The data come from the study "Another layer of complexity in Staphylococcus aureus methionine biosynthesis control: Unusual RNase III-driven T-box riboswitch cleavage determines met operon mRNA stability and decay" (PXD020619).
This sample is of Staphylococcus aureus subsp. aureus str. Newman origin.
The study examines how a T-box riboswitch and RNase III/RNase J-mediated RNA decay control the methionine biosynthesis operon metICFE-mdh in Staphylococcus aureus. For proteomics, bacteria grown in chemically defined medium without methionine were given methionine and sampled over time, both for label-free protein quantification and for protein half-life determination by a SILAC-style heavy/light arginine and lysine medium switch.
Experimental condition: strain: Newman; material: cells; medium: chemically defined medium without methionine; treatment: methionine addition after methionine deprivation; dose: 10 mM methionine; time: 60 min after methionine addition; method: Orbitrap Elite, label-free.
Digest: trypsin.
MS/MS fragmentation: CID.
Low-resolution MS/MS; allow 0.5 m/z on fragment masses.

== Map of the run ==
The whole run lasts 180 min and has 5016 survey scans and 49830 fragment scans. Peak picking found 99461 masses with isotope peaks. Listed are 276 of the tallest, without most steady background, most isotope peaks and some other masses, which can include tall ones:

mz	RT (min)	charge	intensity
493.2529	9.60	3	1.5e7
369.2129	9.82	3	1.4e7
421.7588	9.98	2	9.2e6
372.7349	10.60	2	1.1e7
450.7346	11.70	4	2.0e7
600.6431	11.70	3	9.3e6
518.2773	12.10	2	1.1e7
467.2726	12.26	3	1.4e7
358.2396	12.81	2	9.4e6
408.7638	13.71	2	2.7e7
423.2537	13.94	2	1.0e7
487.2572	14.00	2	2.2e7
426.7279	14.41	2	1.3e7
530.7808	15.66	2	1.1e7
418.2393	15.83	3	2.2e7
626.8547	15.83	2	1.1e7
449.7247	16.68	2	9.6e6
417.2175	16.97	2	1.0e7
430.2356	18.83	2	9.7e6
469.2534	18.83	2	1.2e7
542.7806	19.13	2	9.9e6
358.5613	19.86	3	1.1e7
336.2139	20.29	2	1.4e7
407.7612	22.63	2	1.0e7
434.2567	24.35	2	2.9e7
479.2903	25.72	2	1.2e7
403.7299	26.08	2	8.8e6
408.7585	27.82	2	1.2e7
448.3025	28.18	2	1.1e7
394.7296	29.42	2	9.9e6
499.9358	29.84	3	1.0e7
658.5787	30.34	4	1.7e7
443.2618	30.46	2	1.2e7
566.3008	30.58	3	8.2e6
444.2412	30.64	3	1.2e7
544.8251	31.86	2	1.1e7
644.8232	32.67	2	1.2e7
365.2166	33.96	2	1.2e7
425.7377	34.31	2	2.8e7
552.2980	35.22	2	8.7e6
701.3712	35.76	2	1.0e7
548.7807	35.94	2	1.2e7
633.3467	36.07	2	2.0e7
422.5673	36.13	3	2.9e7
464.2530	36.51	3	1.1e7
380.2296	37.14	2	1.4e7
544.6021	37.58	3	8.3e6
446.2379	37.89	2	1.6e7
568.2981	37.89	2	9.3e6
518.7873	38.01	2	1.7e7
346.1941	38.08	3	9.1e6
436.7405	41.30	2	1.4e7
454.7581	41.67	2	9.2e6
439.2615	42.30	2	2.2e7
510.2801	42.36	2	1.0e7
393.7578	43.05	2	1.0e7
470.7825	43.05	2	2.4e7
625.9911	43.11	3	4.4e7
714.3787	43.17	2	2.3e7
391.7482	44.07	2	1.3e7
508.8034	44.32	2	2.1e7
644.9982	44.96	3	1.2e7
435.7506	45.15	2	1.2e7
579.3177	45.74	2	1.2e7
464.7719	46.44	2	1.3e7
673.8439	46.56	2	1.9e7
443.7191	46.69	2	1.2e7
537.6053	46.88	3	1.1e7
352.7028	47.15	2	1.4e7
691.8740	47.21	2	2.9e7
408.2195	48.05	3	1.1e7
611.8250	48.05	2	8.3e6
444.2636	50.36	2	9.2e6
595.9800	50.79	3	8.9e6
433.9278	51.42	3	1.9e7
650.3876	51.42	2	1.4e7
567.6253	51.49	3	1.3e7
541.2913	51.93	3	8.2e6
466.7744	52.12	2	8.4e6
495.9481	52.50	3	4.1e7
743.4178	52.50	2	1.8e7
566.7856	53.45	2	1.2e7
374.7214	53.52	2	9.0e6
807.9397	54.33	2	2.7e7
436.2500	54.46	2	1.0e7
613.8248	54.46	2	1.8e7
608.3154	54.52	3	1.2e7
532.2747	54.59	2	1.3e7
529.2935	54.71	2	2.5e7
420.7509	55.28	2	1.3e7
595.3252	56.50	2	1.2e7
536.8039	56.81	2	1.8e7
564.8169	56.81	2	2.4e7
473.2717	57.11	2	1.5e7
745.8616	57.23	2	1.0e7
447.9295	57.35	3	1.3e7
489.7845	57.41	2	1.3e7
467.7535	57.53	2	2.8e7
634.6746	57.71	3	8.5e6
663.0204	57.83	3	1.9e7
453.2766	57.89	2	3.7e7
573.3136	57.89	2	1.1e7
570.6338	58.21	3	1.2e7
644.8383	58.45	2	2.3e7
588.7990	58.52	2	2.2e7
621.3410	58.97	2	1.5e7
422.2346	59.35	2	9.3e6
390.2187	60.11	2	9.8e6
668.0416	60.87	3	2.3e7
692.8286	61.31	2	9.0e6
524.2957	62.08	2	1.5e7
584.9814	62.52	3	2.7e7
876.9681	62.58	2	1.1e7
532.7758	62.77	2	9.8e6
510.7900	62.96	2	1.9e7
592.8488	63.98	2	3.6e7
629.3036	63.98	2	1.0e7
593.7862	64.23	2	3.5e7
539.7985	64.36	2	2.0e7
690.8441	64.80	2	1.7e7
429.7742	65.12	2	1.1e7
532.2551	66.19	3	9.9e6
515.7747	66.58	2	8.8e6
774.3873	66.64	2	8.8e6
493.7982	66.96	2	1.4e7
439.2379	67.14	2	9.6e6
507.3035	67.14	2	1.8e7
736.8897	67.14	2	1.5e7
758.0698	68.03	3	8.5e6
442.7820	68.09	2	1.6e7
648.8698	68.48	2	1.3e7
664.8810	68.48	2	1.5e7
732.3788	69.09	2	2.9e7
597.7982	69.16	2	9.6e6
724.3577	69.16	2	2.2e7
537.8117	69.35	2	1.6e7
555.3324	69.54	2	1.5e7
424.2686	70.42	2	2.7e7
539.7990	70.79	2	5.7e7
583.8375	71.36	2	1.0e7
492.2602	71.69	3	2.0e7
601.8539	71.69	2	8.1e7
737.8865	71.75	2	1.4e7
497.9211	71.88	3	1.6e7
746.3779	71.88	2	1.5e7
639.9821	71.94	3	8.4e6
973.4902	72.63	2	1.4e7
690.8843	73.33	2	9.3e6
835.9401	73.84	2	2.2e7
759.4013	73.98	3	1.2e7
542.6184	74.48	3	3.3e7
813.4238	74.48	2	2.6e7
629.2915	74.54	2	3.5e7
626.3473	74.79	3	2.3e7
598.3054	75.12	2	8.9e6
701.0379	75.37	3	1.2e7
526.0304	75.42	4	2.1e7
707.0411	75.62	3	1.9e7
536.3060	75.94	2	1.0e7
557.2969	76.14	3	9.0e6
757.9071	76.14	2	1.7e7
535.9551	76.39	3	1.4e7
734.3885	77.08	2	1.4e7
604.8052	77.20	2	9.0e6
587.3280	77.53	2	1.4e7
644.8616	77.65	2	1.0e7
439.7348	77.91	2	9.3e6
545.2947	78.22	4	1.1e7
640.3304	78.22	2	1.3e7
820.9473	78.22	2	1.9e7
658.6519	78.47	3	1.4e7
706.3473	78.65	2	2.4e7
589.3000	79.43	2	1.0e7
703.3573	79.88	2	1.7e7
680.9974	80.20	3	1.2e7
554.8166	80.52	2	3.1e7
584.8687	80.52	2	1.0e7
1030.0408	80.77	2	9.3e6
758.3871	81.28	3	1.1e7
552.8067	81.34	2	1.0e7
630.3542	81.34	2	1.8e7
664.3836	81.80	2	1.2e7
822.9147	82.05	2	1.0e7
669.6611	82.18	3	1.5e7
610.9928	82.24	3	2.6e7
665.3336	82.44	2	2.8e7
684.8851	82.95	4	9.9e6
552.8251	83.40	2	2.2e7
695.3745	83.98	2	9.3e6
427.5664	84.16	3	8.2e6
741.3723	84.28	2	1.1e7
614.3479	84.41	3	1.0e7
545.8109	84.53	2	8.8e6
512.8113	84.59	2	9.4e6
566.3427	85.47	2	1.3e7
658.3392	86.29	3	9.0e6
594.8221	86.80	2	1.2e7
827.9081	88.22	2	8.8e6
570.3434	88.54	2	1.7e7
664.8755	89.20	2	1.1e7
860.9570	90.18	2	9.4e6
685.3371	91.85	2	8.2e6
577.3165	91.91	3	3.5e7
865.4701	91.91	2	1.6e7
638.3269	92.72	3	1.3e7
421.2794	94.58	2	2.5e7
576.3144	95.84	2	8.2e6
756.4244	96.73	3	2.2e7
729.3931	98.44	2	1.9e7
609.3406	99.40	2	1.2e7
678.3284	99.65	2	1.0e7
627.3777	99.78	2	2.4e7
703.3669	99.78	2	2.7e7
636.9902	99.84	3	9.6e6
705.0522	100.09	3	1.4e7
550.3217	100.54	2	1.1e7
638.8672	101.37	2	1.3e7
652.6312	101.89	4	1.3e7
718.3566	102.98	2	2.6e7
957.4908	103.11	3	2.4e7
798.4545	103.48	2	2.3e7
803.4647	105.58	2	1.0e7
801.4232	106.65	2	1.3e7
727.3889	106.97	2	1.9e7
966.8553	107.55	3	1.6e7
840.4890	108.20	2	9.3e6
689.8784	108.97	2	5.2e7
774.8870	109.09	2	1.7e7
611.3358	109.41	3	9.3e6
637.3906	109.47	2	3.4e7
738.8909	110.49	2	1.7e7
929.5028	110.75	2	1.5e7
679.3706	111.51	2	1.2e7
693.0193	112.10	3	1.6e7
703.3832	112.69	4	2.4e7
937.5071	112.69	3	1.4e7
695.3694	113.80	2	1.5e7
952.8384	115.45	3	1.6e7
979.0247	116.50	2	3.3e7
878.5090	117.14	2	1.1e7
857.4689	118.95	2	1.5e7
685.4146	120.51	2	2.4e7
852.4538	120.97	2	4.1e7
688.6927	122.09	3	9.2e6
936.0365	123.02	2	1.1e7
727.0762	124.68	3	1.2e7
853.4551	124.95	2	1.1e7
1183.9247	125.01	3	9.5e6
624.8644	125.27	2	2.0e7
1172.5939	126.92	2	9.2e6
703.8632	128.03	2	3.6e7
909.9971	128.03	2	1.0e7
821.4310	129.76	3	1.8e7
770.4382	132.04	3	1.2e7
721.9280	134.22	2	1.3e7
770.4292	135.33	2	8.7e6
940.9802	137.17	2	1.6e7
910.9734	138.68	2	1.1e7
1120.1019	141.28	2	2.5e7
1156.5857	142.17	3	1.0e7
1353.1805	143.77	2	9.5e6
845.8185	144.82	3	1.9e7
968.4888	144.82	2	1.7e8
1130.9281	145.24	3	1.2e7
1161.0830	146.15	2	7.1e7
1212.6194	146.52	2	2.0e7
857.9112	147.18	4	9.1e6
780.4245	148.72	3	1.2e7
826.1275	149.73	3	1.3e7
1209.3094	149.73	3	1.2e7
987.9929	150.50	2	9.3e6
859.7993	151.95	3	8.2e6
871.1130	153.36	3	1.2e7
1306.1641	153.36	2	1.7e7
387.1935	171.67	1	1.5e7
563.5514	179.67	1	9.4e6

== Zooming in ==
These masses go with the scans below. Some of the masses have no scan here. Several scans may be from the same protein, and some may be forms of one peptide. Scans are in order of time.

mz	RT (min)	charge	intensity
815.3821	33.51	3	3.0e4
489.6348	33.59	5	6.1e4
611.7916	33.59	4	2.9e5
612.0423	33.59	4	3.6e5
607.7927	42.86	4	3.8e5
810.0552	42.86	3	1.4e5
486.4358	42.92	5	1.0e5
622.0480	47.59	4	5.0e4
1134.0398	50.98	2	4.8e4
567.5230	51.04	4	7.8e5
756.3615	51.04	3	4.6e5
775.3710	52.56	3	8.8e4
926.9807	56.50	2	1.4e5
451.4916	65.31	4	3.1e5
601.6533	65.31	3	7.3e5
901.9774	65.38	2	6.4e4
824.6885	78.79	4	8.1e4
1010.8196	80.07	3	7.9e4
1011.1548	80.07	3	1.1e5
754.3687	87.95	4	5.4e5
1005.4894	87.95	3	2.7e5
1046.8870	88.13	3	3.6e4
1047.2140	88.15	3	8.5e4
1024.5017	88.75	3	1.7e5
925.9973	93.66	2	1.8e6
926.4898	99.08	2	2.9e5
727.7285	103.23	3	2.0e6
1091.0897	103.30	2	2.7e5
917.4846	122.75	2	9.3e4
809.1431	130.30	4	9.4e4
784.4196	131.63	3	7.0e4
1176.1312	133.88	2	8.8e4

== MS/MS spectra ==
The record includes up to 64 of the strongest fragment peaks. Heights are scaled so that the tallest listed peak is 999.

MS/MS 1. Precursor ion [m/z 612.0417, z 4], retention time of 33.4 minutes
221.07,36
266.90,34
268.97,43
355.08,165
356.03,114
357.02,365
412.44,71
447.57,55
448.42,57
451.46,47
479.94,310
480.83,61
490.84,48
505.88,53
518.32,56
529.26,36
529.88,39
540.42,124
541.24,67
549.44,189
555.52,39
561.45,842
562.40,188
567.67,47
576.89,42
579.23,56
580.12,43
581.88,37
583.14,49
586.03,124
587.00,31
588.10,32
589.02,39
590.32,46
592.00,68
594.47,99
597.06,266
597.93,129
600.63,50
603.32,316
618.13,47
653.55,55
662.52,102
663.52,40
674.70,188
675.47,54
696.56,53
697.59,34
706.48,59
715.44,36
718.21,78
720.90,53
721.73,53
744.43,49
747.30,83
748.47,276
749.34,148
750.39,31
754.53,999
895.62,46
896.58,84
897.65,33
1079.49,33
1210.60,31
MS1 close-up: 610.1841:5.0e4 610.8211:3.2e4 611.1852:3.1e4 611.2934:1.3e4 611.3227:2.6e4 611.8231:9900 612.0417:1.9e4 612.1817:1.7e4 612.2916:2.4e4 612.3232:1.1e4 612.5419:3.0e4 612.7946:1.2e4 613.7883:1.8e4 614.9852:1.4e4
Fragment annotation:
- 355.08: b4
- 479.94: y9(2+)
- 540.42: b10-H2O(2+)
- 549.44: b10(2+) or y15-H2O(3+)
- 561.45: y10(2+)
- 597.06: b11-H2O(2+)
- 662.52: b12(2+)
- 674.70: y12(2+)
- 896.58: b8
- 897.65: b8 isotope
- 1079.49: b10-H2O
- 1210.60: b11
Candidate: AIVAHC(cam)EDNSLIYGGAM(ox)HEGKR selected as M+1 (0.95)
Source protein: Dihydroorotase (pyrC, P65905)

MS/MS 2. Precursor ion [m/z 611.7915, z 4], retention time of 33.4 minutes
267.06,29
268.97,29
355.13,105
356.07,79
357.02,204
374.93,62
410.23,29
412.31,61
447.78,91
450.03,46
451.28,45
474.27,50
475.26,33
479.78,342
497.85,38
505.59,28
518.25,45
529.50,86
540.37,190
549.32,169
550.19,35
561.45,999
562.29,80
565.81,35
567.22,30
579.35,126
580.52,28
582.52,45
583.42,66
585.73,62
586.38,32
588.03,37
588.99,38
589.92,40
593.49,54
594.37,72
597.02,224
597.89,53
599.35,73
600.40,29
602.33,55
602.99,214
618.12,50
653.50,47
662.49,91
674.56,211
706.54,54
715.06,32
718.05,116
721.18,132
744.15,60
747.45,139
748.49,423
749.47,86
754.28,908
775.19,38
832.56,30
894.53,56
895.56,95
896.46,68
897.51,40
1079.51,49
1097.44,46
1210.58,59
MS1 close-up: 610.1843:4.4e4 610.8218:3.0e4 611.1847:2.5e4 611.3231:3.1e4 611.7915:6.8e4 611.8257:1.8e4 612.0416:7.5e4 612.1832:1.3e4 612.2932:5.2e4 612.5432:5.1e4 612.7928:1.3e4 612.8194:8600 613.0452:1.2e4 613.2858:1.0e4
Fragment annotation:
- 355.13: b4
- 474.27: b5-H2O
- 479.78: y9(2+)
- 540.37: b10-H2O(2+)
- 549.32: b10(2+)
- 561.45: y10(2+)
- 597.02: b11-H2O(2+)
- 662.49: b12(2+)
- 674.56: y12(2+)
- 718.05: y13(2+)
- 721.18: y19(3+)
- 754.28: y20(3+)
- 832.56: y15(2+)
- 1079.51: b10-H2O
- 1097.44: b10
- 1210.58: b11
Candidate: AIVAHC(cam)EDNSLIYGGAM(ox)HEGKR (0.99)
Source protein: Dihydroorotase (pyrC, P65905)

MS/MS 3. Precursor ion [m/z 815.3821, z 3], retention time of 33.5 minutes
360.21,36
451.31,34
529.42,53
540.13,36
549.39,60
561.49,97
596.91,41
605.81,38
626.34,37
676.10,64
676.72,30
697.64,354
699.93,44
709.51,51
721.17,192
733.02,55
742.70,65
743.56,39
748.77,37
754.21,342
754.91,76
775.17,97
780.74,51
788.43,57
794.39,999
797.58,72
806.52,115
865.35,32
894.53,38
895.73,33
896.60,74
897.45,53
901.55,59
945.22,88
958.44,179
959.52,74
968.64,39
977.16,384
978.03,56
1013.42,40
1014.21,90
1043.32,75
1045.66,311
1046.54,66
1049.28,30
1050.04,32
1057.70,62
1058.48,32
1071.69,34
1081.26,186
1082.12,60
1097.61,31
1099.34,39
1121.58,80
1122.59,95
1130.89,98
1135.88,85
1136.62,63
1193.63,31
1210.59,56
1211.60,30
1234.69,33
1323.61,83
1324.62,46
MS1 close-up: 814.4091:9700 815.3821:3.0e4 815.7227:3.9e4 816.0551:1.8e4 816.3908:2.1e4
The same neutral mass as scan 2, at another charge and at about the same time. The peaks in common include scan 2's b10, b11, y10(2+), y19(3+) and y20(3+).
Fragment annotation:
- 360.21: y3
- 561.49: y10(2+)
- 605.81: b11(2+)
- 626.34: y5
- 697.64: y18(3+)
- 721.17: y19(3+)
- 754.21: y20(3+)
- 775.17: y14(2+)
- 901.55: y8
- 958.44: y9
- 959.52: y9 isotope
- 977.16: y17(2+)
- 1045.66: y18(2+)
- 1071.69: b20(2+)
- 1081.26: y19(2+)
- 1097.61: b10
- 1121.58: y10
- 1130.89: y20(2+)
- 1135.88: b21(2+)
- 1210.59: b11
- 1211.60: b11 isotope
- 1234.69: y11
- 1323.61: b12
- 1324.62: b12 isotope
Candidate: AIVAHC(cam)EDNSLIYGGAM(ox)HEGKR (0.90)
Source protein: Dihydroorotase (pyrC, P65905)

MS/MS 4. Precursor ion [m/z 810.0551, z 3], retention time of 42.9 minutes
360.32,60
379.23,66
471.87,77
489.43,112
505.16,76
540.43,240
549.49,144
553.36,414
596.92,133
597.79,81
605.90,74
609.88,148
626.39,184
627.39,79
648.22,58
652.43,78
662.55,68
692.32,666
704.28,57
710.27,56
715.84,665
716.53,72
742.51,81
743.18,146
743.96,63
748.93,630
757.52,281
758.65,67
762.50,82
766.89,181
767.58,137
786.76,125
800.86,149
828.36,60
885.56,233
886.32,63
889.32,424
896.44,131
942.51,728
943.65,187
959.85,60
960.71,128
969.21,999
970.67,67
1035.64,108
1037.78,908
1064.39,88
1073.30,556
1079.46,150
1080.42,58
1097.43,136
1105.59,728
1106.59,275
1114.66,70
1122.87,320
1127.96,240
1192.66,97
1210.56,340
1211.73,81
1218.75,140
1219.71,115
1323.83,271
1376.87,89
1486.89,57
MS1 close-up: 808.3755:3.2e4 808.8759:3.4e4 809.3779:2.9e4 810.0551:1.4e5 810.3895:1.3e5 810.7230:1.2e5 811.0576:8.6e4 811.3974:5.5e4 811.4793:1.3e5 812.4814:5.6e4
Relative to scan 3, this peptide measures about 15.98 Da lighter. The peaks in common include scan 3's b10, b11, b11(2+), b12, y3 and y5. Shifted by that mass, divided by the ion's charge: scan 3's b21(2+) to 1127.96, y8 to 885.56, y9 to 942.51, y10 to 1105.59, y10(2+) to 553.36.
Fragment annotation:
- 360.32: y3
- 379.23: y6(2+)
- 471.87: y9(2+)
- 489.43: y4
- 549.49: b10(2+)
- 553.36: y10(2+)
- 596.92: b11-H2O(2+)
- 605.90: b11(2+)
- 609.88: y11(2+)
- 626.39: y5
- 627.39: y5 isotope
- 652.43: b6
- 662.55: b12(2+)
- 692.32: y18(3+)
- 715.84: y19(3+)
- 748.93: y20(3+)
- 757.52: y6
- 758.65: y6 isotope
- 766.89: y14(2+)
- 786.76: y21(3+)
- 800.86: b15(2+)
- 828.36: y7
- 885.56: y8
- 889.32: y16(2+)
- 896.44: b8
- 942.51: y9
- 943.65: y9 isotope
- 969.21: y17(2+)
- 970.67: b18(2+)
- 1037.78: y18(2+)
- 1073.30: y19(2+)
- 1079.46: b10-H2O
- 1097.43: b10
- 1105.59: y10
- 1106.59: y10 isotope
- 1122.87: y20(2+)
- 1127.96: b21(2+)
- 1210.56: b11
- 1211.73: b11 isotope
- 1218.75: y11
- 1219.71: y11 isotope
- 1323.83: b12
- 1486.89: b13
Candidate: AIVAHC(cam)EDNSLIYGGAMHEGKR (0.99)
Source protein: Dihydroorotase (pyrC, P65905)

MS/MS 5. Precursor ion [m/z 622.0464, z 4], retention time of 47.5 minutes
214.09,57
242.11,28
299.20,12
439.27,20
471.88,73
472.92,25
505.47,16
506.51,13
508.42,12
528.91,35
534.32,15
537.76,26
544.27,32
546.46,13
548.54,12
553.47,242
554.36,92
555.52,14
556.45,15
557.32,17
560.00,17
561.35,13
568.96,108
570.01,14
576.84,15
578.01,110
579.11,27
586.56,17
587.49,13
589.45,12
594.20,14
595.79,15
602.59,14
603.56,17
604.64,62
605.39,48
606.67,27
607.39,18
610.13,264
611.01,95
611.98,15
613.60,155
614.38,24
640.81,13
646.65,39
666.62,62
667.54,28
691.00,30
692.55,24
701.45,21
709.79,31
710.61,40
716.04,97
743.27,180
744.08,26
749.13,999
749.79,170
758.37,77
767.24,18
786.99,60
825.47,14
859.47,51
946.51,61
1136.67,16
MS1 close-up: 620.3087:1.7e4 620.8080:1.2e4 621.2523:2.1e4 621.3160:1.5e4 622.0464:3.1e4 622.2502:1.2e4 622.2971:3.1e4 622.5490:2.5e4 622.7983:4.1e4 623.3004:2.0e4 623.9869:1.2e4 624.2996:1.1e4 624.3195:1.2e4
Fragment annotation:
- 214.09: a2
- 242.11: b2
- 471.88: y9(2+)
- 553.47: y10(2+)
- 568.96: b10-H2O(2+)
- 578.01: b10(2+)
- 610.13: y11(2+)
- 691.00: b12(2+)
- 716.04: y19(3+)
- 749.13: y20(3+)
Candidate: (cam)-AIVAHC(cam)EDNSLIYGGAMHEGKR (0.25); alternatively other (0.75)
Source protein: Dihydroorotase (pyrC, P65905), if the peptide is right

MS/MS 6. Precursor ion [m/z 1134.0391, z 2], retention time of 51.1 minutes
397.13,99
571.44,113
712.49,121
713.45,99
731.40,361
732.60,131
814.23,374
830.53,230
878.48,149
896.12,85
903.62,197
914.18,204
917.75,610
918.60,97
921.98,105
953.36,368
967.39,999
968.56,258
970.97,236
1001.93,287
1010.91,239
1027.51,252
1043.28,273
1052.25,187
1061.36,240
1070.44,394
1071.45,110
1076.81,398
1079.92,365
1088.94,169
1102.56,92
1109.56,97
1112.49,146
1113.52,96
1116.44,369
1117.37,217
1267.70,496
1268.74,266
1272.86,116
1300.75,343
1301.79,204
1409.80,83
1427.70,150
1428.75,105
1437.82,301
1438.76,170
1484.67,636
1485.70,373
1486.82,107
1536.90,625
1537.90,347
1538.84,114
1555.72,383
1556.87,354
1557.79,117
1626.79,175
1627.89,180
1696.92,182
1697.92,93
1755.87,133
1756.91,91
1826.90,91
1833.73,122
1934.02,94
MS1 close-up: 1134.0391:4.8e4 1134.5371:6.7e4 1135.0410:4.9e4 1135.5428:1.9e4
Fragment annotation:
- 571.44: y5
- 712.49: b7
- 731.40: y6
- 814.23: y14(2+)
- 830.53: y7
- 878.48: y15(2+)
- 914.18: y16(2+)
- 917.75: b16(2+)
- 967.39: y8
- 968.56: y8 isotope
- 1076.81: y19(2+)
- 1109.56: a11
- 1267.70: y10
- 1268.74: y10 isotope
- 1300.75: b12
- 1301.79: b12 isotope
- 1409.80: a13 or y11-H2O
- 1427.70: y11
- 1428.75: y11 isotope
- 1437.82: b13
- 1438.76: b13 isotope
- 1484.67: y12
- 1485.70: y12 isotope
- 1536.90: b14
- 1537.90: b14 isotope
- 1555.72: y13
- 1556.87: y13 isotope
- 1626.79: y14
- 1627.89: y14 isotope
- 1696.92: b15
- 1697.92: b15 isotope
- 1755.87: y15
- 1756.91: y15 isotope
- 1826.90: y16
- 1833.73: b16
Candidate: DVLLAEAAGC(cam)HYHVC(cam)HVSTK (0.99)
Source protein: Dihydroorotase (pyrC, P65905)

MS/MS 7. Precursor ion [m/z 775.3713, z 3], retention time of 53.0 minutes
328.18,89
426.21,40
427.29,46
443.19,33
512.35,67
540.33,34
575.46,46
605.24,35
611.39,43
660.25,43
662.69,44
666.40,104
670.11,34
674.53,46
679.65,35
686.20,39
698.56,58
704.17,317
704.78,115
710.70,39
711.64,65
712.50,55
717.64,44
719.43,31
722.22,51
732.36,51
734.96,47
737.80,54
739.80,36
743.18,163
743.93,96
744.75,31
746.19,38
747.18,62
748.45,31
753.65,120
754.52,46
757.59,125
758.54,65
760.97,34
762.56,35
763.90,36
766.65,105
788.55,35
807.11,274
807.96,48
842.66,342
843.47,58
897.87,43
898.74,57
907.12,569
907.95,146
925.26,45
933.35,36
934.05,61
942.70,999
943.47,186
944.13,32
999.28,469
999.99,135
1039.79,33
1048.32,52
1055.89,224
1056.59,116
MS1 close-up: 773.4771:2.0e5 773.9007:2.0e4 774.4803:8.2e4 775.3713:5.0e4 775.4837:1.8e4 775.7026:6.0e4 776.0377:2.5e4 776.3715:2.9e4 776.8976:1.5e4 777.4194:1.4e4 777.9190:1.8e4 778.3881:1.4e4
Compared with scan 6, this peptide measures about 57.03 Da heavier. Moved by the same mass, divided by the ion's charge: that scan's y14(2+) to 842.66, y15(2+) to 907.12, y16(2+) to 942.70.
Fragment annotation:
- 328.18: b3
- 512.35: b5
- 666.40: y17(3+)
- 704.17: y18(3+)
- 719.43: b13(2+)
- 743.18: y11(2+)
- 807.11: y13(2+)
- 842.66: y14(2+)
- 907.12: y15(2+)
- 942.70: y16(2+)
- 999.28: y17(2+)
- 1055.89: y18(2+)
Candidate: DVLLAEAAGC(cam)HYHVC(cam)H(cam)VSTK (0.55); alternatively DVLLAEAAGC(cam)H(cam)YHVC(cam)HVSTK (0.05); alternatively DVLLAEAAGC(cam)HYH(cam)VC(cam)HVSTK (0.05); alternatively other (0.35)
Source protein: Dihydroorotase (pyrC, P65905), if the peptide is right

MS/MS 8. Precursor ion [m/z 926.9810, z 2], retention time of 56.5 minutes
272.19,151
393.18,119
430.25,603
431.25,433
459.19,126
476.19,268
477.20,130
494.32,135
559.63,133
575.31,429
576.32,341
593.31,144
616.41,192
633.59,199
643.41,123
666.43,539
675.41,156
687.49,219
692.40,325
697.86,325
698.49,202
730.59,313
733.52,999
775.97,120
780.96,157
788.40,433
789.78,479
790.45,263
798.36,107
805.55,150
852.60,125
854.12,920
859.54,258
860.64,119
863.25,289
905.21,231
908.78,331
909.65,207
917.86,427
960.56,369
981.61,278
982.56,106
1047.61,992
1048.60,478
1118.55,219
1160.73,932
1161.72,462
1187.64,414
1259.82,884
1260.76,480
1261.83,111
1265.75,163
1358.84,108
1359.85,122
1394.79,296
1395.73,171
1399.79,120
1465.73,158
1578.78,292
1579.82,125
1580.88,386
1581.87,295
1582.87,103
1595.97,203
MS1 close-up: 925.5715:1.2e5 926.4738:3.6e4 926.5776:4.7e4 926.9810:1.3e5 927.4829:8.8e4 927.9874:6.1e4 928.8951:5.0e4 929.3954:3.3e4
Fragment annotation:
- 459.19: y4
- 633.59: b11(2+)
- 666.43: b6
- 697.86: b12(2+)
- 733.52: b13(2+)
- 798.36: y14(2+)
- 852.60: b8
- 854.12: b15(2+)
- 917.86: precursor-H2O(2+)
- 981.61: b9
- 982.56: b9 isotope
- 1118.55: b10
- 1187.64: y10
- 1265.75: b11
- 1394.79: b12
- 1395.73: b12 isotope
- 1399.79: y12
- 1465.73: b13
- 1578.78: b14
- 1579.82: b14 isotope
- 1595.97: y14
Candidate: TRPVPDSVEHFEALQK (0.99)
Source protein: Dihydroorotase (pyrC, P65905)

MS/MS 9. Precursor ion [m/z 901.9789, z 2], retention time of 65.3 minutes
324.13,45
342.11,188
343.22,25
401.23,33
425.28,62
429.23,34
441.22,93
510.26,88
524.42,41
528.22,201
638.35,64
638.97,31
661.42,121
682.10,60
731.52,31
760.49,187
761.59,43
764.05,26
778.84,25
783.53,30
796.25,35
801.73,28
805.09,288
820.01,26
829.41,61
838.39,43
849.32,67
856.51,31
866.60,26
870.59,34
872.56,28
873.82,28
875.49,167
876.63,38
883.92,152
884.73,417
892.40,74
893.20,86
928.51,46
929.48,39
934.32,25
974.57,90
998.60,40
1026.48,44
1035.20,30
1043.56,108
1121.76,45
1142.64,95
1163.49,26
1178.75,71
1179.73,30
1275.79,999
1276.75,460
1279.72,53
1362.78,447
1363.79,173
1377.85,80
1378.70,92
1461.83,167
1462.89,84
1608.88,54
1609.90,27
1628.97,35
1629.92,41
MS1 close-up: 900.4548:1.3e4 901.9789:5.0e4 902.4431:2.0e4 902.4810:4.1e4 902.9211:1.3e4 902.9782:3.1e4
Fragment annotation:
- 324.13: b3-H2O
- 342.11: b3
- 425.28: y3
- 441.22: b4
- 510.26: b5-H2O
- 524.42: y4
- 528.22: b5
- 638.35: y11(2+)
- 661.42: y5
- 682.10: y12(2+)
- 731.52: y13(2+)
- 760.49: y6
- 761.59: y6 isotope
- 805.09: y14(2+)
- 829.41: b8
- 875.49: y7
- 876.63: y7 isotope
- 893.20: precursor-H2O(2+)
- 928.51: b9
- 974.57: y8
- 1026.48: b10-NH3
- 1043.56: b10
- 1121.76: y9
- 1142.64: b11
- 1178.75: y10
- 1179.73: y10 isotope
- 1275.79: y11
- 1276.75: y11 isotope
- 1279.72: b12
- 1362.78: y12
- 1363.79: y12 isotope
- 1378.70: b13
- 1461.83: y13
- 1462.89: y13 isotope
- 1608.88: y14
- 1609.90: y14 isotope
- 1628.97: b15
- 1629.92: b15 isotope
Candidate: GHFVSPGFVDVHVHLR (0.99)
Source protein: Dihydroorotase (pyrC, P65905)

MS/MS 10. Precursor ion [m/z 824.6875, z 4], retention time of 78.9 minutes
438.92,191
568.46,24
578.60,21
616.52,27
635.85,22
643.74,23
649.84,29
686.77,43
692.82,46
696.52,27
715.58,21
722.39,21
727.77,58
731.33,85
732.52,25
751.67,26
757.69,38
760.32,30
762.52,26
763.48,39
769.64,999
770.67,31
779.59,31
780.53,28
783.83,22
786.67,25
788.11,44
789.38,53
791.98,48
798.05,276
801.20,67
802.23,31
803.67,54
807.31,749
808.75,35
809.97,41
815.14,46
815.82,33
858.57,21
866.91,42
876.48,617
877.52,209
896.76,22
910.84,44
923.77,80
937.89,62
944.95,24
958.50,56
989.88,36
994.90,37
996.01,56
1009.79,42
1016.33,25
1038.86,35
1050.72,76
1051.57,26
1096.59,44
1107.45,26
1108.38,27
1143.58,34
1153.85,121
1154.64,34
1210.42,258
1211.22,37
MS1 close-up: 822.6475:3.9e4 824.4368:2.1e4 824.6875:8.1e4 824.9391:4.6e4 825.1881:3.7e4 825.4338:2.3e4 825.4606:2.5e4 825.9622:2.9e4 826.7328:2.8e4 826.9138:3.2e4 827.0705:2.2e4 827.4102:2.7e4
Fragment annotation:
- 438.92: y8(2+)
- 722.39: y6
- 731.33: b20(3+)
- 769.64: b21(3+)
- 807.31: b22(3+)
- 876.48: y8
- 877.52: y8 isotope
- 923.77: b17(2+)
- 1153.85: b21(2+)
- 1210.42: b22(2+)
Candidate: RAGIHVTAEVTPHHLLLTEDDIPGNNAIYK selected as M+1 (0.98)
Source protein: Dihydroorotase (pyrC, P65905)

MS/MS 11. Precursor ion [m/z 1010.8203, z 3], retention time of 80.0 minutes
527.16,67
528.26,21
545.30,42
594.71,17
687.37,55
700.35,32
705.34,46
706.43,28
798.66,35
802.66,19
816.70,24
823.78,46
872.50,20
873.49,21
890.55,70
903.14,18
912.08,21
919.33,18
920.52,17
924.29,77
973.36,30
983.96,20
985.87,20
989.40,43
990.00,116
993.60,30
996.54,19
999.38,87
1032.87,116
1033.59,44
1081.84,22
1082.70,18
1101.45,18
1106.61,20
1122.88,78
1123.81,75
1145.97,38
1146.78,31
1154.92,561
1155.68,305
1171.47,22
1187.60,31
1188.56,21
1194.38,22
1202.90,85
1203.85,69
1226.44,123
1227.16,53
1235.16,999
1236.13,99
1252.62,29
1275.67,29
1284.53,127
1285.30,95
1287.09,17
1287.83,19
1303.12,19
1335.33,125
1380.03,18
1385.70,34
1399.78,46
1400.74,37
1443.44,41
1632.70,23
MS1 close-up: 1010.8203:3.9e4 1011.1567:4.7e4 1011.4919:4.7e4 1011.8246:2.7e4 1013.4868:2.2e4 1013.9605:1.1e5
Against scan 8, this peptide measures about 1177.49 Da heavier. The peaks in common include that scan's y10, y12 and y14(2+).
Fragment annotation:
- 545.30: b6-H2O
- 700.35: y12(2+)
- 705.34: b7-H2O
- 798.66: y14(2+)
- 872.50: y7
- 1032.87: y18(2+)
- 1154.92: y20(2+)
- 1187.60: y10
- 1188.56: y10 isotope
- 1226.44: y21-NH3(2+)
- 1284.53: y11-H2O or y22(2+)
- 1399.78: y12
- 1400.74: y12 isotope
Candidate: GGFTTVC(cam)PM(ox)PNTRPVPDSVEHFEALQK (0.90)
Source protein: Dihydroorotase (pyrC, P65905)

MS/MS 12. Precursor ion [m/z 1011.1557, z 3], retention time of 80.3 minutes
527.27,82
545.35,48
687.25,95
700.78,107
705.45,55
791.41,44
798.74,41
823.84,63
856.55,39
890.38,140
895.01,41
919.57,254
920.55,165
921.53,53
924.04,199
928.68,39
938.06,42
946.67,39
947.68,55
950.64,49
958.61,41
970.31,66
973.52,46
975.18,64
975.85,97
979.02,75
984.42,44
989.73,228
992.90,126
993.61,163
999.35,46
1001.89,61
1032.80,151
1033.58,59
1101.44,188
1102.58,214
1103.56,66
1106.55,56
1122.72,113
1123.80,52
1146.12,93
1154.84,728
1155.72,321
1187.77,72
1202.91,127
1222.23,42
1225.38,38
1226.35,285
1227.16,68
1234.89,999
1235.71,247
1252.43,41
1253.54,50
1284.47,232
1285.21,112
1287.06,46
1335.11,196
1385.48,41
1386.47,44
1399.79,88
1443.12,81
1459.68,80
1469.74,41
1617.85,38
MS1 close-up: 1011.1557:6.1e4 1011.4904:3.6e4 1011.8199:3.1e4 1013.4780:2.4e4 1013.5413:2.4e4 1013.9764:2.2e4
Relative to scan 11, the neutral mass is about 1.01 Da heavier. Recurring here: that scan's y10, y12, y14(2+), y18(2+) and y20(2+).
Fragment annotation:
- 545.35: b6-H2O
- 705.45: b7-H2O
- 798.74: y14(2+)
- 1032.80: y18(2+)
- 1106.55: y19(2+)
- 1146.12: y20-H2O(2+)
- 1154.84: y20(2+)
- 1187.77: y10
- 1226.35: y21-H2O(2+)
- 1234.89: y21(2+)
- 1284.47: y22(2+) or y11-H2O
- 1287.06: b23(2+)
- 1335.11: y23(2+)
- 1399.79: y12
- 1443.12: b26(2+)
- 1459.68: y25(2+)
Candidate: GGFTTVC(cam)PM(ox)PN(deam)TRPVPDSVEHFEALQK (0.75); alternatively GGFTTVC(cam)PM(ox)PNTRPVPDSVEHFEALQK selected as M+1 (0.10); alternatively other (0.15)
Source protein: Dihydroorotase (pyrC, P65905)

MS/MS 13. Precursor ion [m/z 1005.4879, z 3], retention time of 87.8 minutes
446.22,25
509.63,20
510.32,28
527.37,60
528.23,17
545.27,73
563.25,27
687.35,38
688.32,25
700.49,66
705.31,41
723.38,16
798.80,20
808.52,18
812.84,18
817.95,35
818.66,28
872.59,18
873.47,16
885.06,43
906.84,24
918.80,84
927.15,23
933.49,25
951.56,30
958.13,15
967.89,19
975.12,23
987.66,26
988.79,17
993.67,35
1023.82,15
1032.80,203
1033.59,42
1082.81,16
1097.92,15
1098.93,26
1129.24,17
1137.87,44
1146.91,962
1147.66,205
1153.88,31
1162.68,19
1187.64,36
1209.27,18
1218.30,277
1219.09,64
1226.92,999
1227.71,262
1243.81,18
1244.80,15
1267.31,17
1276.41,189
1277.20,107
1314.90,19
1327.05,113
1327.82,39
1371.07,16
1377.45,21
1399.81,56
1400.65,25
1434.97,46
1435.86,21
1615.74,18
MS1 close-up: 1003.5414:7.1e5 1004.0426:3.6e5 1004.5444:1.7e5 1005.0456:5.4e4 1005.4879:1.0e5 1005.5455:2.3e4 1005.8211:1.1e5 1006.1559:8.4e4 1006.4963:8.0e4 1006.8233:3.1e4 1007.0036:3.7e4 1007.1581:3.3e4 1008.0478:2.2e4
Compared with scan 11, the neutral mass is about 16.00 Da lighter. Recurring here: scan 11's y10, y12, y12(2+) and y18(2+). Shifted by that mass, divided by the ion's charge: that scan's y20(2+) to 1146.91.
Fragment annotation:
- 446.22: b5-H2O
- 545.27: b6-H2O
- 563.25: b6
- 700.49: y12(2+)
- 705.31: b7-H2O
- 885.06: y23(3+)
- 918.80: y24(3+) or y16-NH3(2+)
- 927.15: y16(2+)
- 933.49: b9-H2O
- 951.56: b9
- 975.12: y17-H2O(2+)
- 1032.80: y18(2+)
- 1146.91: y20(2+)
- 1187.64: y10
- 1226.92: y21(2+)
- 1276.41: y22(2+)
- 1327.05: y23(2+)
- 1377.45: y24(2+)
- 1399.81: y12
- 1400.65: y12 isotope
- 1434.97: b26(2+)
- 1615.74: b15
Candidate: GGFTTVC(cam)PMPNTRPVPDSVEHFEALQK (0.99)
Source protein: Dihydroorotase (pyrC, P65905)

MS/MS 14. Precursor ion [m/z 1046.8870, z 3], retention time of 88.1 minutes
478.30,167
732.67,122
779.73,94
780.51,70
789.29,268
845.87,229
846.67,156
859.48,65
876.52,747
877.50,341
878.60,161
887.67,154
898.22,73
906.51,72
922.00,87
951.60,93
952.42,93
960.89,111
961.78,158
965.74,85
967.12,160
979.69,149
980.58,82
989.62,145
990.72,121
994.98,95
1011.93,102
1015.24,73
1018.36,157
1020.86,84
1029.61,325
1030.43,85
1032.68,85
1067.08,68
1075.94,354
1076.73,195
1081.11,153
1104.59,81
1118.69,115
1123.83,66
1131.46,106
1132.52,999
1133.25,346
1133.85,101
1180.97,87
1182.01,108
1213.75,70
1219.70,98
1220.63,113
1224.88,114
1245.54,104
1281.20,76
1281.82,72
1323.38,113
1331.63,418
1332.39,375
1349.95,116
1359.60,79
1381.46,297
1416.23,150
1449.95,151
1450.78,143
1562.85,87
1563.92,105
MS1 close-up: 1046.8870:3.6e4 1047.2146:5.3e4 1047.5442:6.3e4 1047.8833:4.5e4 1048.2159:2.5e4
Fragment annotation:
- 478.30: b5
- 732.67: b14(2+)
- 789.29: b15(2+)
- 845.87: b16(2+)
- 859.48: y8-NH3
- 876.52: y8
- 877.50: y8 isotope
- 906.51: b26(3+)
- 951.60: a10 or b18-H2O(2+)
- 979.69: b10
- 980.58: b10 isotope
- 989.62: y9
- 1018.36: b19(2+)
- 1075.94: b20(2+)
- 1104.59: y10
- 1131.46: y20(2+)
- 1132.52: b21(2+)
- 1180.97: y21(2+) or b22(2+)
- 1213.75: b12
- 1219.70: y11
- 1245.54: y22(2+)
- 1323.38: b25(2+)
- 1331.63: y24(2+)
- 1349.95: b26-H2O(2+)
- 1562.85: y14
- 1563.92: y14 isotope
Candidate: AGIHVTAEVTPHHLLLTEDDIPGNNAIYK (0.90)
Source protein: Dihydroorotase (pyrC, P65905)

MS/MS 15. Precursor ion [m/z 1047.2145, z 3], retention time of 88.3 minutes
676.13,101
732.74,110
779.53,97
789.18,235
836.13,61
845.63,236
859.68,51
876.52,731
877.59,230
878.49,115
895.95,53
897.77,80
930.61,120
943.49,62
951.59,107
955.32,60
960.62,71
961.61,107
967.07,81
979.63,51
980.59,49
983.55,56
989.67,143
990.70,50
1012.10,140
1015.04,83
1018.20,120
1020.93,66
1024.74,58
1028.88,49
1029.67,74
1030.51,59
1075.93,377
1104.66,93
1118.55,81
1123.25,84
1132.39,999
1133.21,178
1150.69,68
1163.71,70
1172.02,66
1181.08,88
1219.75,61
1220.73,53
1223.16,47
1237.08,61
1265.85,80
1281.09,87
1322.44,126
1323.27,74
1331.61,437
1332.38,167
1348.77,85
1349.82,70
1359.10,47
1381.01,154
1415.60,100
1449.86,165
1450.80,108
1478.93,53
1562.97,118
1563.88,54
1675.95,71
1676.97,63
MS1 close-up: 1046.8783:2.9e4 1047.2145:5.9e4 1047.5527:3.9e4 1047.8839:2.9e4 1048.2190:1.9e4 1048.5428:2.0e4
Fragment annotation:
- 676.13: b13(2+)
- 732.74: b14(2+)
- 779.53: y7 or b8
- 789.18: b15(2+)
- 845.63: b16(2+)
- 876.52: y8
- 877.59: y8 isotope
- 951.59: a10 or b18-H2O(2+)
- 960.62: b18(2+)
- 961.61: b10-H2O
- 979.63: b10
- 989.67: y9
- 990.70: y9 isotope
- 1018.20: b19(2+)
- 1075.93: b20(2+)
- 1104.66: y10
- 1123.25: b21-H2O(2+)
- 1132.39: b21(2+)
- 1181.08: y21(2+) or b22(2+)
- 1219.75: y11
- 1220.73: y11 isotope
- 1281.09: y23(2+)
- 1322.44: y24-H2O(2+)
- 1331.61: y24(2+)
- 1348.77: y12
- 1381.01: y25(2+)
- 1415.60: b27(2+)
- 1562.97: y14
- 1563.88: y14 isotope
- 1675.95: y15
- 1676.97: y15 isotope
Candidate: AGIHVTAEVTPHHLLLTEDDIPGNNAIYK selected as M+1 (0.95)
Source protein: Dihydroorotase (pyrC, P65905)

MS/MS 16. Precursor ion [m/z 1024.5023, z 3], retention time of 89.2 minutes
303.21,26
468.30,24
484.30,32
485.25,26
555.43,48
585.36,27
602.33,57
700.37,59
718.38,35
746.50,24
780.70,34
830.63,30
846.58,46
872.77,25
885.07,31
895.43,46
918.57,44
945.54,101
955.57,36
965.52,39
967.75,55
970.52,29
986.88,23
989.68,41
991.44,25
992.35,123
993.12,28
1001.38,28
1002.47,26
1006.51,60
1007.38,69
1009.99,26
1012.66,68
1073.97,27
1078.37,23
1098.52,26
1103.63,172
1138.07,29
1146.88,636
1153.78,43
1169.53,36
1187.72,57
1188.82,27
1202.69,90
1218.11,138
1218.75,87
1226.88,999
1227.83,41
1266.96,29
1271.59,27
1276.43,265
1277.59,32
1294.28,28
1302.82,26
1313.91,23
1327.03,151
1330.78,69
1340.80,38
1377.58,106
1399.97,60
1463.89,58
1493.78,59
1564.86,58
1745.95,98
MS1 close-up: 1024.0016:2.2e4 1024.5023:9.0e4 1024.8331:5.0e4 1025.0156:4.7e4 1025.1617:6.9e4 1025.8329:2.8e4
Fragment annotation:
- 602.33: b6-H2O
- 700.37: y12(2+)
- 718.38: y6-NH3
- 1001.38: y8
- 1146.88: y20(2+)
- 1187.72: y10
- 1188.82: y10 isotope
- 1202.69: b11-NH3
- 1226.88: y21(2+)
- 1276.43: y22(2+)
- 1302.82: y11
- 1327.03: y23(2+)
- 1377.58: y24(2+)
Candidate: (cam)-GGFTTVC(cam)PMPNTRPVPDSVEHFEALQK (0.30); alternatively other (0.70)
Source protein: Dihydroorotase (pyrC, P65905), if the peptide is right

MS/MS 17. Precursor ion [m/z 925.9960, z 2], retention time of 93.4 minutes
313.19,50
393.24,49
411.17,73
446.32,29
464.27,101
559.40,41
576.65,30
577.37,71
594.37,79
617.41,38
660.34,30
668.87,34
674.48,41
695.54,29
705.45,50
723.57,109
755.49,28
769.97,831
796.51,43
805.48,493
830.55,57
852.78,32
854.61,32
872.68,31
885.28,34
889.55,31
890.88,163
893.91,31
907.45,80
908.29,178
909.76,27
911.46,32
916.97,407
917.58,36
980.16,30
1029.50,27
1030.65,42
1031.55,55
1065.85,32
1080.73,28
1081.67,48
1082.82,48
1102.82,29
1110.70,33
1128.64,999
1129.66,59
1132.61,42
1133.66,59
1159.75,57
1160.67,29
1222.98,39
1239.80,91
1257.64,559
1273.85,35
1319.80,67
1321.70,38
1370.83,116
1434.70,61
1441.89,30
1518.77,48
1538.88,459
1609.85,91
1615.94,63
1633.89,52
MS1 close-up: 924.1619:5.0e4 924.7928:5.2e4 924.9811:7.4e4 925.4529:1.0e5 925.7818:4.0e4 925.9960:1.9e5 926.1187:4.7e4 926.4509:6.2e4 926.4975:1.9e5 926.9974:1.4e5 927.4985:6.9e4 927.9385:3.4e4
Fragment annotation:
- 313.19: b3
- 393.24: b4-NH3
- 446.32: y4
- 464.27: b5-NH3
- 559.40: y5
- 577.37: b6-NH3
- 594.37: b6
- 674.48: y6
- 695.54: a7
- 705.45: b7-H2O
- 723.57: b7
- 755.49: y7-H2O
- 769.97: y15(2+)
- 805.48: y16(2+)
- 830.55: y8
- 889.55: b9-H2O
- 907.45: b9
- 916.97: precursor-H2O(2+)
- 1031.55: y10
- 1110.70: y11-H2O
- 1128.64: y11
- 1129.66: y11 isotope
- 1159.75: b12-H2O
- 1239.80: y12-H2O
- 1257.64: y12
- 1370.83: y13
- 1441.89: y14
- 1518.77: b15
- 1538.88: y15
- 1609.85: y16
- 1615.94: b16-H2O
- 1633.89: b16
Candidate: QIAPAIEPSNGVDIIDAK (0.99)
Source protein: Dihydroorotase (pyrC, P65905)

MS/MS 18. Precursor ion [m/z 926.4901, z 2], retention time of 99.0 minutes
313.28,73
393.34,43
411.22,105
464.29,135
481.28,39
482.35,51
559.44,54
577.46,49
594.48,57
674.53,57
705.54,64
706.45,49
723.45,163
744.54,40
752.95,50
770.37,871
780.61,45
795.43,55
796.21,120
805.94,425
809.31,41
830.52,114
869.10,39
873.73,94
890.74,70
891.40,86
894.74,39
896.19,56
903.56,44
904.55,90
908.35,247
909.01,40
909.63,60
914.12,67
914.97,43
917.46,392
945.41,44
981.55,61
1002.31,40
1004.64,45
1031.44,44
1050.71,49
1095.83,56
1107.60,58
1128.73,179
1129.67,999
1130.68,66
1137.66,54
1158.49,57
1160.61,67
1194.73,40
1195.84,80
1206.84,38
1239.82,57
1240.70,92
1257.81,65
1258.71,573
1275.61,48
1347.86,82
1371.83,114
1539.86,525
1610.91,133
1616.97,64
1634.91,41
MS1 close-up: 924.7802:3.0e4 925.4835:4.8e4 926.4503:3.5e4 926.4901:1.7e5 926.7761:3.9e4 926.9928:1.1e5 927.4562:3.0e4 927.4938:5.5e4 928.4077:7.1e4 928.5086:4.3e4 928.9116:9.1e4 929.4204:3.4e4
Compared with scan 17, the neutral mass is about 0.99 Da heavier. Shared peaks include that scan's b3, b6, b7, y5, y6, y8, y15(2+) and y16(2+).
Fragment annotation:
- 313.28: b3
- 393.34: b4-NH3
- 464.29: b5-NH3
- 481.28: b5
- 559.44: y5
- 577.46: b6-NH3
- 594.48: b6
- 674.53: y6
- 705.54: b7-H2O
- 723.45: b7
- 770.37: y15(2+)
- 805.94: y16(2+)
- 830.52: y8
- 917.46: precursor-H2O(2+)
- 1004.64: b10-H2O
- 1129.67: y11
- 1130.68: y11 isotope
- 1160.61: b12-H2O
- 1240.70: y12-H2O
- 1258.71: y12
- 1275.61: b13-H2O
- 1371.83: y13
- 1539.86: y15
- 1610.91: y16
- 1616.97: b16-H2O
- 1634.91: b16
Candidate: QIAPAIEPSN(deam)GVDIIDAK (0.90)
Source protein: Dihydroorotase (pyrC, P65905)

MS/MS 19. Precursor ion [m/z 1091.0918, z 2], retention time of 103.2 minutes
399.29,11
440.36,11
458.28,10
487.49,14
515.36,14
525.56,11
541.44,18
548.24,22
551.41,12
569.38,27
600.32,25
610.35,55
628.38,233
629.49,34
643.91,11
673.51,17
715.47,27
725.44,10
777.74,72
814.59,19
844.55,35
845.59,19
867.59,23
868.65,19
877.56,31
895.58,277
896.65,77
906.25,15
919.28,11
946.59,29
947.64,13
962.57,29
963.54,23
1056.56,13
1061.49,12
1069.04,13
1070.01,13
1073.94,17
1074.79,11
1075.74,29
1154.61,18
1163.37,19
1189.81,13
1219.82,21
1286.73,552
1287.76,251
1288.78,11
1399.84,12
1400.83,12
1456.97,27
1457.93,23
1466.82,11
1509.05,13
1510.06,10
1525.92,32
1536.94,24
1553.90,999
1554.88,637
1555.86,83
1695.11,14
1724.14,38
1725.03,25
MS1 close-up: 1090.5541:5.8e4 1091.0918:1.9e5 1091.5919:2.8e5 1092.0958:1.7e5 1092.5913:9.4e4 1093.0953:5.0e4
Fragment annotation:
- 569.38: y5-NH3
- 600.32: a6
- 610.35: b6-H2O
- 628.38: b6
- 629.49: b6 isotope
- 673.51: y6
- 777.74: y14(2+)
- 867.59: a9
- 877.56: b9-H2O
- 895.58: b9
- 896.65: b9 isotope
- 962.57: y8
- 963.54: y8 isotope
- 1075.74: y9
- 1219.82: b12
- 1286.73: y11
- 1287.76: y11 isotope
- 1456.97: y13
- 1457.93: y13 isotope
- 1536.94: y14-NH3
- 1553.90: y14
- 1554.88: y14 isotope
- 1724.14: y16
- 1725.03: y16 isotope
Candidate: SKELGIPGIPNIC(cam)ESVQIAR (0.99)
Source protein: Dihydroorotase (pyrC, P65905)

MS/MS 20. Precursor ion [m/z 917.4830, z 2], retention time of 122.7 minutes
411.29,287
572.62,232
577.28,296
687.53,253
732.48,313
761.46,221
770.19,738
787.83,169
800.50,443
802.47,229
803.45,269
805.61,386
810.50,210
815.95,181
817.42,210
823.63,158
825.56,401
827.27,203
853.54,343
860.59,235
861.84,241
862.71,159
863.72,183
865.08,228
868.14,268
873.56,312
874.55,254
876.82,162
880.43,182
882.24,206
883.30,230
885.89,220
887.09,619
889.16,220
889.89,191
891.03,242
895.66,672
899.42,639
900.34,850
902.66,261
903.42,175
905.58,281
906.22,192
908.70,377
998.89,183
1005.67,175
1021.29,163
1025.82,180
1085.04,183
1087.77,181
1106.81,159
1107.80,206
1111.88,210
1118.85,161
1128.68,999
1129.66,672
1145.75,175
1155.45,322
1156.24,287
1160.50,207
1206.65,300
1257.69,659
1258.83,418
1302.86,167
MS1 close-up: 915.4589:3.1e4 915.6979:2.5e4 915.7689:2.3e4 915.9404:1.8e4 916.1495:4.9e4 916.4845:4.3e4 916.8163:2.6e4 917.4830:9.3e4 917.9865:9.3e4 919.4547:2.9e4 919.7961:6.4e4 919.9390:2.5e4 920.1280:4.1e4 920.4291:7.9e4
Relative to scan 17, the neutral mass is about 17.03 Da lighter. Shared peaks include scan 17's y11, y12, y15(2+) and y16(2+). Shifted by that mass: scan 17's b6 to 577.28.
Fragment annotation:
- 577.28: b6
- 770.19: y15(2+)
- 803.45: b8
- 805.61: y16(2+)
- 908.70: precursor-H2O(2+)
- 1128.68: y11
- 1129.66: y11 isotope
- 1160.50: b12
- 1257.69: y12
- 1258.83: y12 isotope
Candidate: (pyro)-QIAPAIEPSNGVDIIDAK (0.90)
Source protein: Dihydroorotase (pyrC, P65905)

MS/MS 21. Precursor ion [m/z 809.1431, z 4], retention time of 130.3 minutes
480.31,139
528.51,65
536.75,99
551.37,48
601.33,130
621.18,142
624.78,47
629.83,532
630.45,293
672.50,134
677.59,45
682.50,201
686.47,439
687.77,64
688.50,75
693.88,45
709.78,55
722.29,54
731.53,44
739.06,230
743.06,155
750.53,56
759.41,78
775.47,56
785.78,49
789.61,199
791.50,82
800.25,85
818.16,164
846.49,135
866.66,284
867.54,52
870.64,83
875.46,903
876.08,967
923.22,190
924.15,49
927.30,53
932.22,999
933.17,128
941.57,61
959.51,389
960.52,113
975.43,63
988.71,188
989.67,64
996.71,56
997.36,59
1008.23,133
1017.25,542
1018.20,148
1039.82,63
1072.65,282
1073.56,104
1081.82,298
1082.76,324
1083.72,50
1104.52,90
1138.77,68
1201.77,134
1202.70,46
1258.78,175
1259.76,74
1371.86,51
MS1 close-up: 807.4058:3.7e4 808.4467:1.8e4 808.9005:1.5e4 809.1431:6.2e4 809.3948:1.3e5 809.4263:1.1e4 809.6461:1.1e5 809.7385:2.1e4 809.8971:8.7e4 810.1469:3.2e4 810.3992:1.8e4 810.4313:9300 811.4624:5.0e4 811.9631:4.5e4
Fragment annotation:
- 480.31: y4
- 536.75: b9(2+)
- 551.37: y5
- 601.33: b10(2+)
- 629.83: b11(2+)
- 682.50: y12(2+)
- 686.47: b12(2+)
- 688.50: y6
- 739.06: y13(2+)
- 743.06: b13(2+)
- 775.47: b6
- 789.61: y14(2+)
- 818.16: y15(2+)
- 846.49: b7
- 866.66: y16-H2O(2+)
- 870.64: b16-H2O(2+)
- 875.46: y16(2+)
- 923.22: y17-H2O(2+)
- 932.22: y17(2+)
- 941.57: b8-H2O
- 959.51: b8
- 960.52: b8 isotope
- 975.43: y9
- 988.71: y18(2+)
- 1008.23: y19-H2O(2+)
- 1017.25: y19(2+)
- 1072.65: b9
- 1081.82: y20(2+)
- 1201.77: b10
- 1202.70: b10 isotope
- 1258.78: b11
- 1259.76: b11 isotope
- 1371.86: b12
Candidate: (cam)-STEDREALLEGLLDGTIDC(cam)IATDHAPHAR (0.40); alternatively STED(cam)REALLEGLLDGTIDC(cam)IATDHAPHAR (0.10); alternatively STE(cam)DREALLEGLLDGTIDC(cam)IATDHAPHAR (0.05); alternatively STEDRE(cam)ALLEGLLDGTIDC(cam)IATDHAPHAR (0.05); alternatively other (0.40)
Source protein: Dihydroorotase (pyrC, P65905), if the peptide is right

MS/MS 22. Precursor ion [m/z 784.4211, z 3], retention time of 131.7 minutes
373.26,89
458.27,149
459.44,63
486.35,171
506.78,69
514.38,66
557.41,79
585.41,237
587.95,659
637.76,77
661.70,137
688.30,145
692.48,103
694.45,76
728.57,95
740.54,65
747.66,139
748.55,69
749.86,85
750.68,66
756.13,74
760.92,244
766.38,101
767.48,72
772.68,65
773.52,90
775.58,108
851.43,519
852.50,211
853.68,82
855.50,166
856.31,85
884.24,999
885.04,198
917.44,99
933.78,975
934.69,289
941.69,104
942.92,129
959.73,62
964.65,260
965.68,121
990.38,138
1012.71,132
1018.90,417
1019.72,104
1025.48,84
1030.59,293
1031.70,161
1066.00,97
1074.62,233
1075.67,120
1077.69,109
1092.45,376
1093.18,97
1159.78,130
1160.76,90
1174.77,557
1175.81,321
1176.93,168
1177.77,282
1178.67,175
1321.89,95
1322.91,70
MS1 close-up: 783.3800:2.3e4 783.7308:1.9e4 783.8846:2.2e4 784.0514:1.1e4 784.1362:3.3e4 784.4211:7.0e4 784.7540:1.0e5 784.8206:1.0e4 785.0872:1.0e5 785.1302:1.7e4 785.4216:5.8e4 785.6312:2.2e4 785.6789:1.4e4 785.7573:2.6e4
Fragment annotation: none made
Candidate: none found

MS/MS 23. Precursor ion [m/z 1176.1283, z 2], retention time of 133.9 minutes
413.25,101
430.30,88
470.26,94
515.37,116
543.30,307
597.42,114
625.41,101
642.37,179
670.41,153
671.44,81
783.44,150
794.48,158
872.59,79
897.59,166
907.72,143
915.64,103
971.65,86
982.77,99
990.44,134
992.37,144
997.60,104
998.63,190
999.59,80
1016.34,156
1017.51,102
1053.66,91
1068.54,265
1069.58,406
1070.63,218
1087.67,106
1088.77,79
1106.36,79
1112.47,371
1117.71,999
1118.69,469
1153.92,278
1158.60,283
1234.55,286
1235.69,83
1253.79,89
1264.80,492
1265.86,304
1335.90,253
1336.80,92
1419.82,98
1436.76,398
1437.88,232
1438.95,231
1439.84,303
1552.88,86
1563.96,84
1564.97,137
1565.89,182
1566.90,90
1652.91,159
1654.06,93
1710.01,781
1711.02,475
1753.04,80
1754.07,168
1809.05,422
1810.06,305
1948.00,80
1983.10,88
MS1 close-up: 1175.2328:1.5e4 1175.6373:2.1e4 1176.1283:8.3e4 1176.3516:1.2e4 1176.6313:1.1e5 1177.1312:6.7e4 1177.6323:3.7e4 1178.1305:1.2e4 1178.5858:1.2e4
Fragment annotation:
- 413.25: b4-NH3
- 430.30: b4
- 515.37: a5
- 543.30: b5
- 625.41: b6-NH3
- 642.37: b6
- 783.44: y13(2+)
- 794.48: y6
- 897.59: b9-H2O
- 907.72: y7
- 915.64: b9
- 990.44: y18(2+)
- 998.63: b10-H2O
- 999.59: b10-H2O isotope
- 1053.66: b19(2+)
- 1069.58: b11-H2O
- 1070.63: b11-H2O isotope
- 1087.67: b11
- 1088.77: b11 isotope
- 1112.47: y20(2+)
- 1117.71: y9
- 1118.69: y9 isotope
- 1234.55: b12
- 1235.69: b12 isotope
- 1264.80: y10
- 1265.86: y10 isotope
- 1335.90: y11
- 1336.80: y11 isotope
- 1419.82: y12-NH3
- 1436.76: y12
- 1437.88: y12 isotope
- 1565.89: y13
- 1566.90: y13 isotope
- 1652.91: y14
- 1654.06: y14 isotope
- 1710.01: y15
- 1711.02: y15 isotope
- 1809.05: y16
- 1810.06: y16 isotope
Candidate: (cam)-APFGIVGSETAFPLLYTHFVK (0.70); alternatively other (0.30)
Source protein: Dihydroorotase (pyrC, P65905), if the peptide is right

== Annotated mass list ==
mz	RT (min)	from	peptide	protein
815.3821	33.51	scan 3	AIVAHC(cam)EDNSLIYGGAM(ox)HEGKR	pyrC
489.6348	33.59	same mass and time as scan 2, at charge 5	AIVAHC(cam)EDNSLIYGGAM(ox)HEGKR	pyrC
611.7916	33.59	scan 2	AIVAHC(cam)EDNSLIYGGAM(ox)HEGKR	pyrC
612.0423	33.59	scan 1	AIVAHC(cam)EDNSLIYGGAM(ox)HEGKR selected as M+1	pyrC
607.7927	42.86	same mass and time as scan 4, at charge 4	AIVAHC(cam)EDNSLIYGGAMHEGKR	pyrC
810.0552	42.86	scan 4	AIVAHC(cam)EDNSLIYGGAMHEGKR	pyrC
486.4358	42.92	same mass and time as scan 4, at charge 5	AIVAHC(cam)EDNSLIYGGAMHEGKR	pyrC
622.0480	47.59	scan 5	(cam)-AIVAHC(cam)EDNSLIYGGAMHEGKR (only a guess)	pyrC, if the peptide is right
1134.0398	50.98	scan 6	DVLLAEAAGC(cam)HYHVC(cam)HVSTK	pyrC
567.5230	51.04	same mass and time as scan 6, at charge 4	DVLLAEAAGC(cam)HYHVC(cam)HVSTK	pyrC
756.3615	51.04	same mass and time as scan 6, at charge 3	DVLLAEAAGC(cam)HYHVC(cam)HVSTK	pyrC
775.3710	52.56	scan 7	DVLLAEAAGC(cam)HYHVC(cam)H(cam)VSTK (uncertain)	pyrC, if the peptide is right
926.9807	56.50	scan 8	TRPVPDSVEHFEALQK	pyrC
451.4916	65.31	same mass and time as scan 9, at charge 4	GHFVSPGFVDVHVHLR	pyrC
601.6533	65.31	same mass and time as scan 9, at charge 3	GHFVSPGFVDVHVHLR	pyrC
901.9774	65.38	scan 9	GHFVSPGFVDVHVHLR	pyrC
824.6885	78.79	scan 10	RAGIHVTAEVTPHHLLLTEDDIPGNNAIYK selected as M+1	pyrC
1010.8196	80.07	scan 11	GGFTTVC(cam)PM(ox)PNTRPVPDSVEHFEALQK	pyrC
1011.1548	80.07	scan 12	GGFTTVC(cam)PM(ox)PN(deam)TRPVPDSVEHFEALQK (uncertain)	pyrC
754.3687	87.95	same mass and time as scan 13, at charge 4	GGFTTVC(cam)PMPNTRPVPDSVEHFEALQK	pyrC
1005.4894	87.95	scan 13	GGFTTVC(cam)PMPNTRPVPDSVEHFEALQK	pyrC
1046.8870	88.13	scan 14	AGIHVTAEVTPHHLLLTEDDIPGNNAIYK	pyrC
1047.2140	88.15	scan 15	AGIHVTAEVTPHHLLLTEDDIPGNNAIYK selected as M+1	pyrC
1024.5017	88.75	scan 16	(cam)-GGFTTVC(cam)PMPNTRPVPDSVEHFEALQK (only a guess)	pyrC, if the peptide is right
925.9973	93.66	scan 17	QIAPAIEPSNGVDIIDAK	pyrC
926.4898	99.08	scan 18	QIAPAIEPSN(deam)GVDIIDAK	pyrC
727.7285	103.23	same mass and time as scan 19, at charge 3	SKELGIPGIPNIC(cam)ESVQIAR	pyrC
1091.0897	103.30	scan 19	SKELGIPGIPNIC(cam)ESVQIAR	pyrC
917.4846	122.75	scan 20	(pyro)-QIAPAIEPSNGVDIIDAK	pyrC
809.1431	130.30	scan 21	(cam)-STEDREALLEGLLDGTIDC(cam)IATDHAPHAR (only a guess)	pyrC, if the peptide is right
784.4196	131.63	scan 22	unassigned	-
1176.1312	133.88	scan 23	(cam)-APFGIVGSETAFPLLYTHFVK (uncertain)	pyrC, if the peptide is right

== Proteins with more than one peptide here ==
- Scans 1, 2, 3, 4, 6, 8, 9, 10, 11, 12, 13, 14, 15, 17, 18, 19 and 20: 9 peptides of Dihydroorotase (pyrC, P65905). These scans cover residues 29-62, 82-108, 173-234 and 245-274 of its 424 residues. Scans 5, 7, 16, 21 and 23 may belong here too.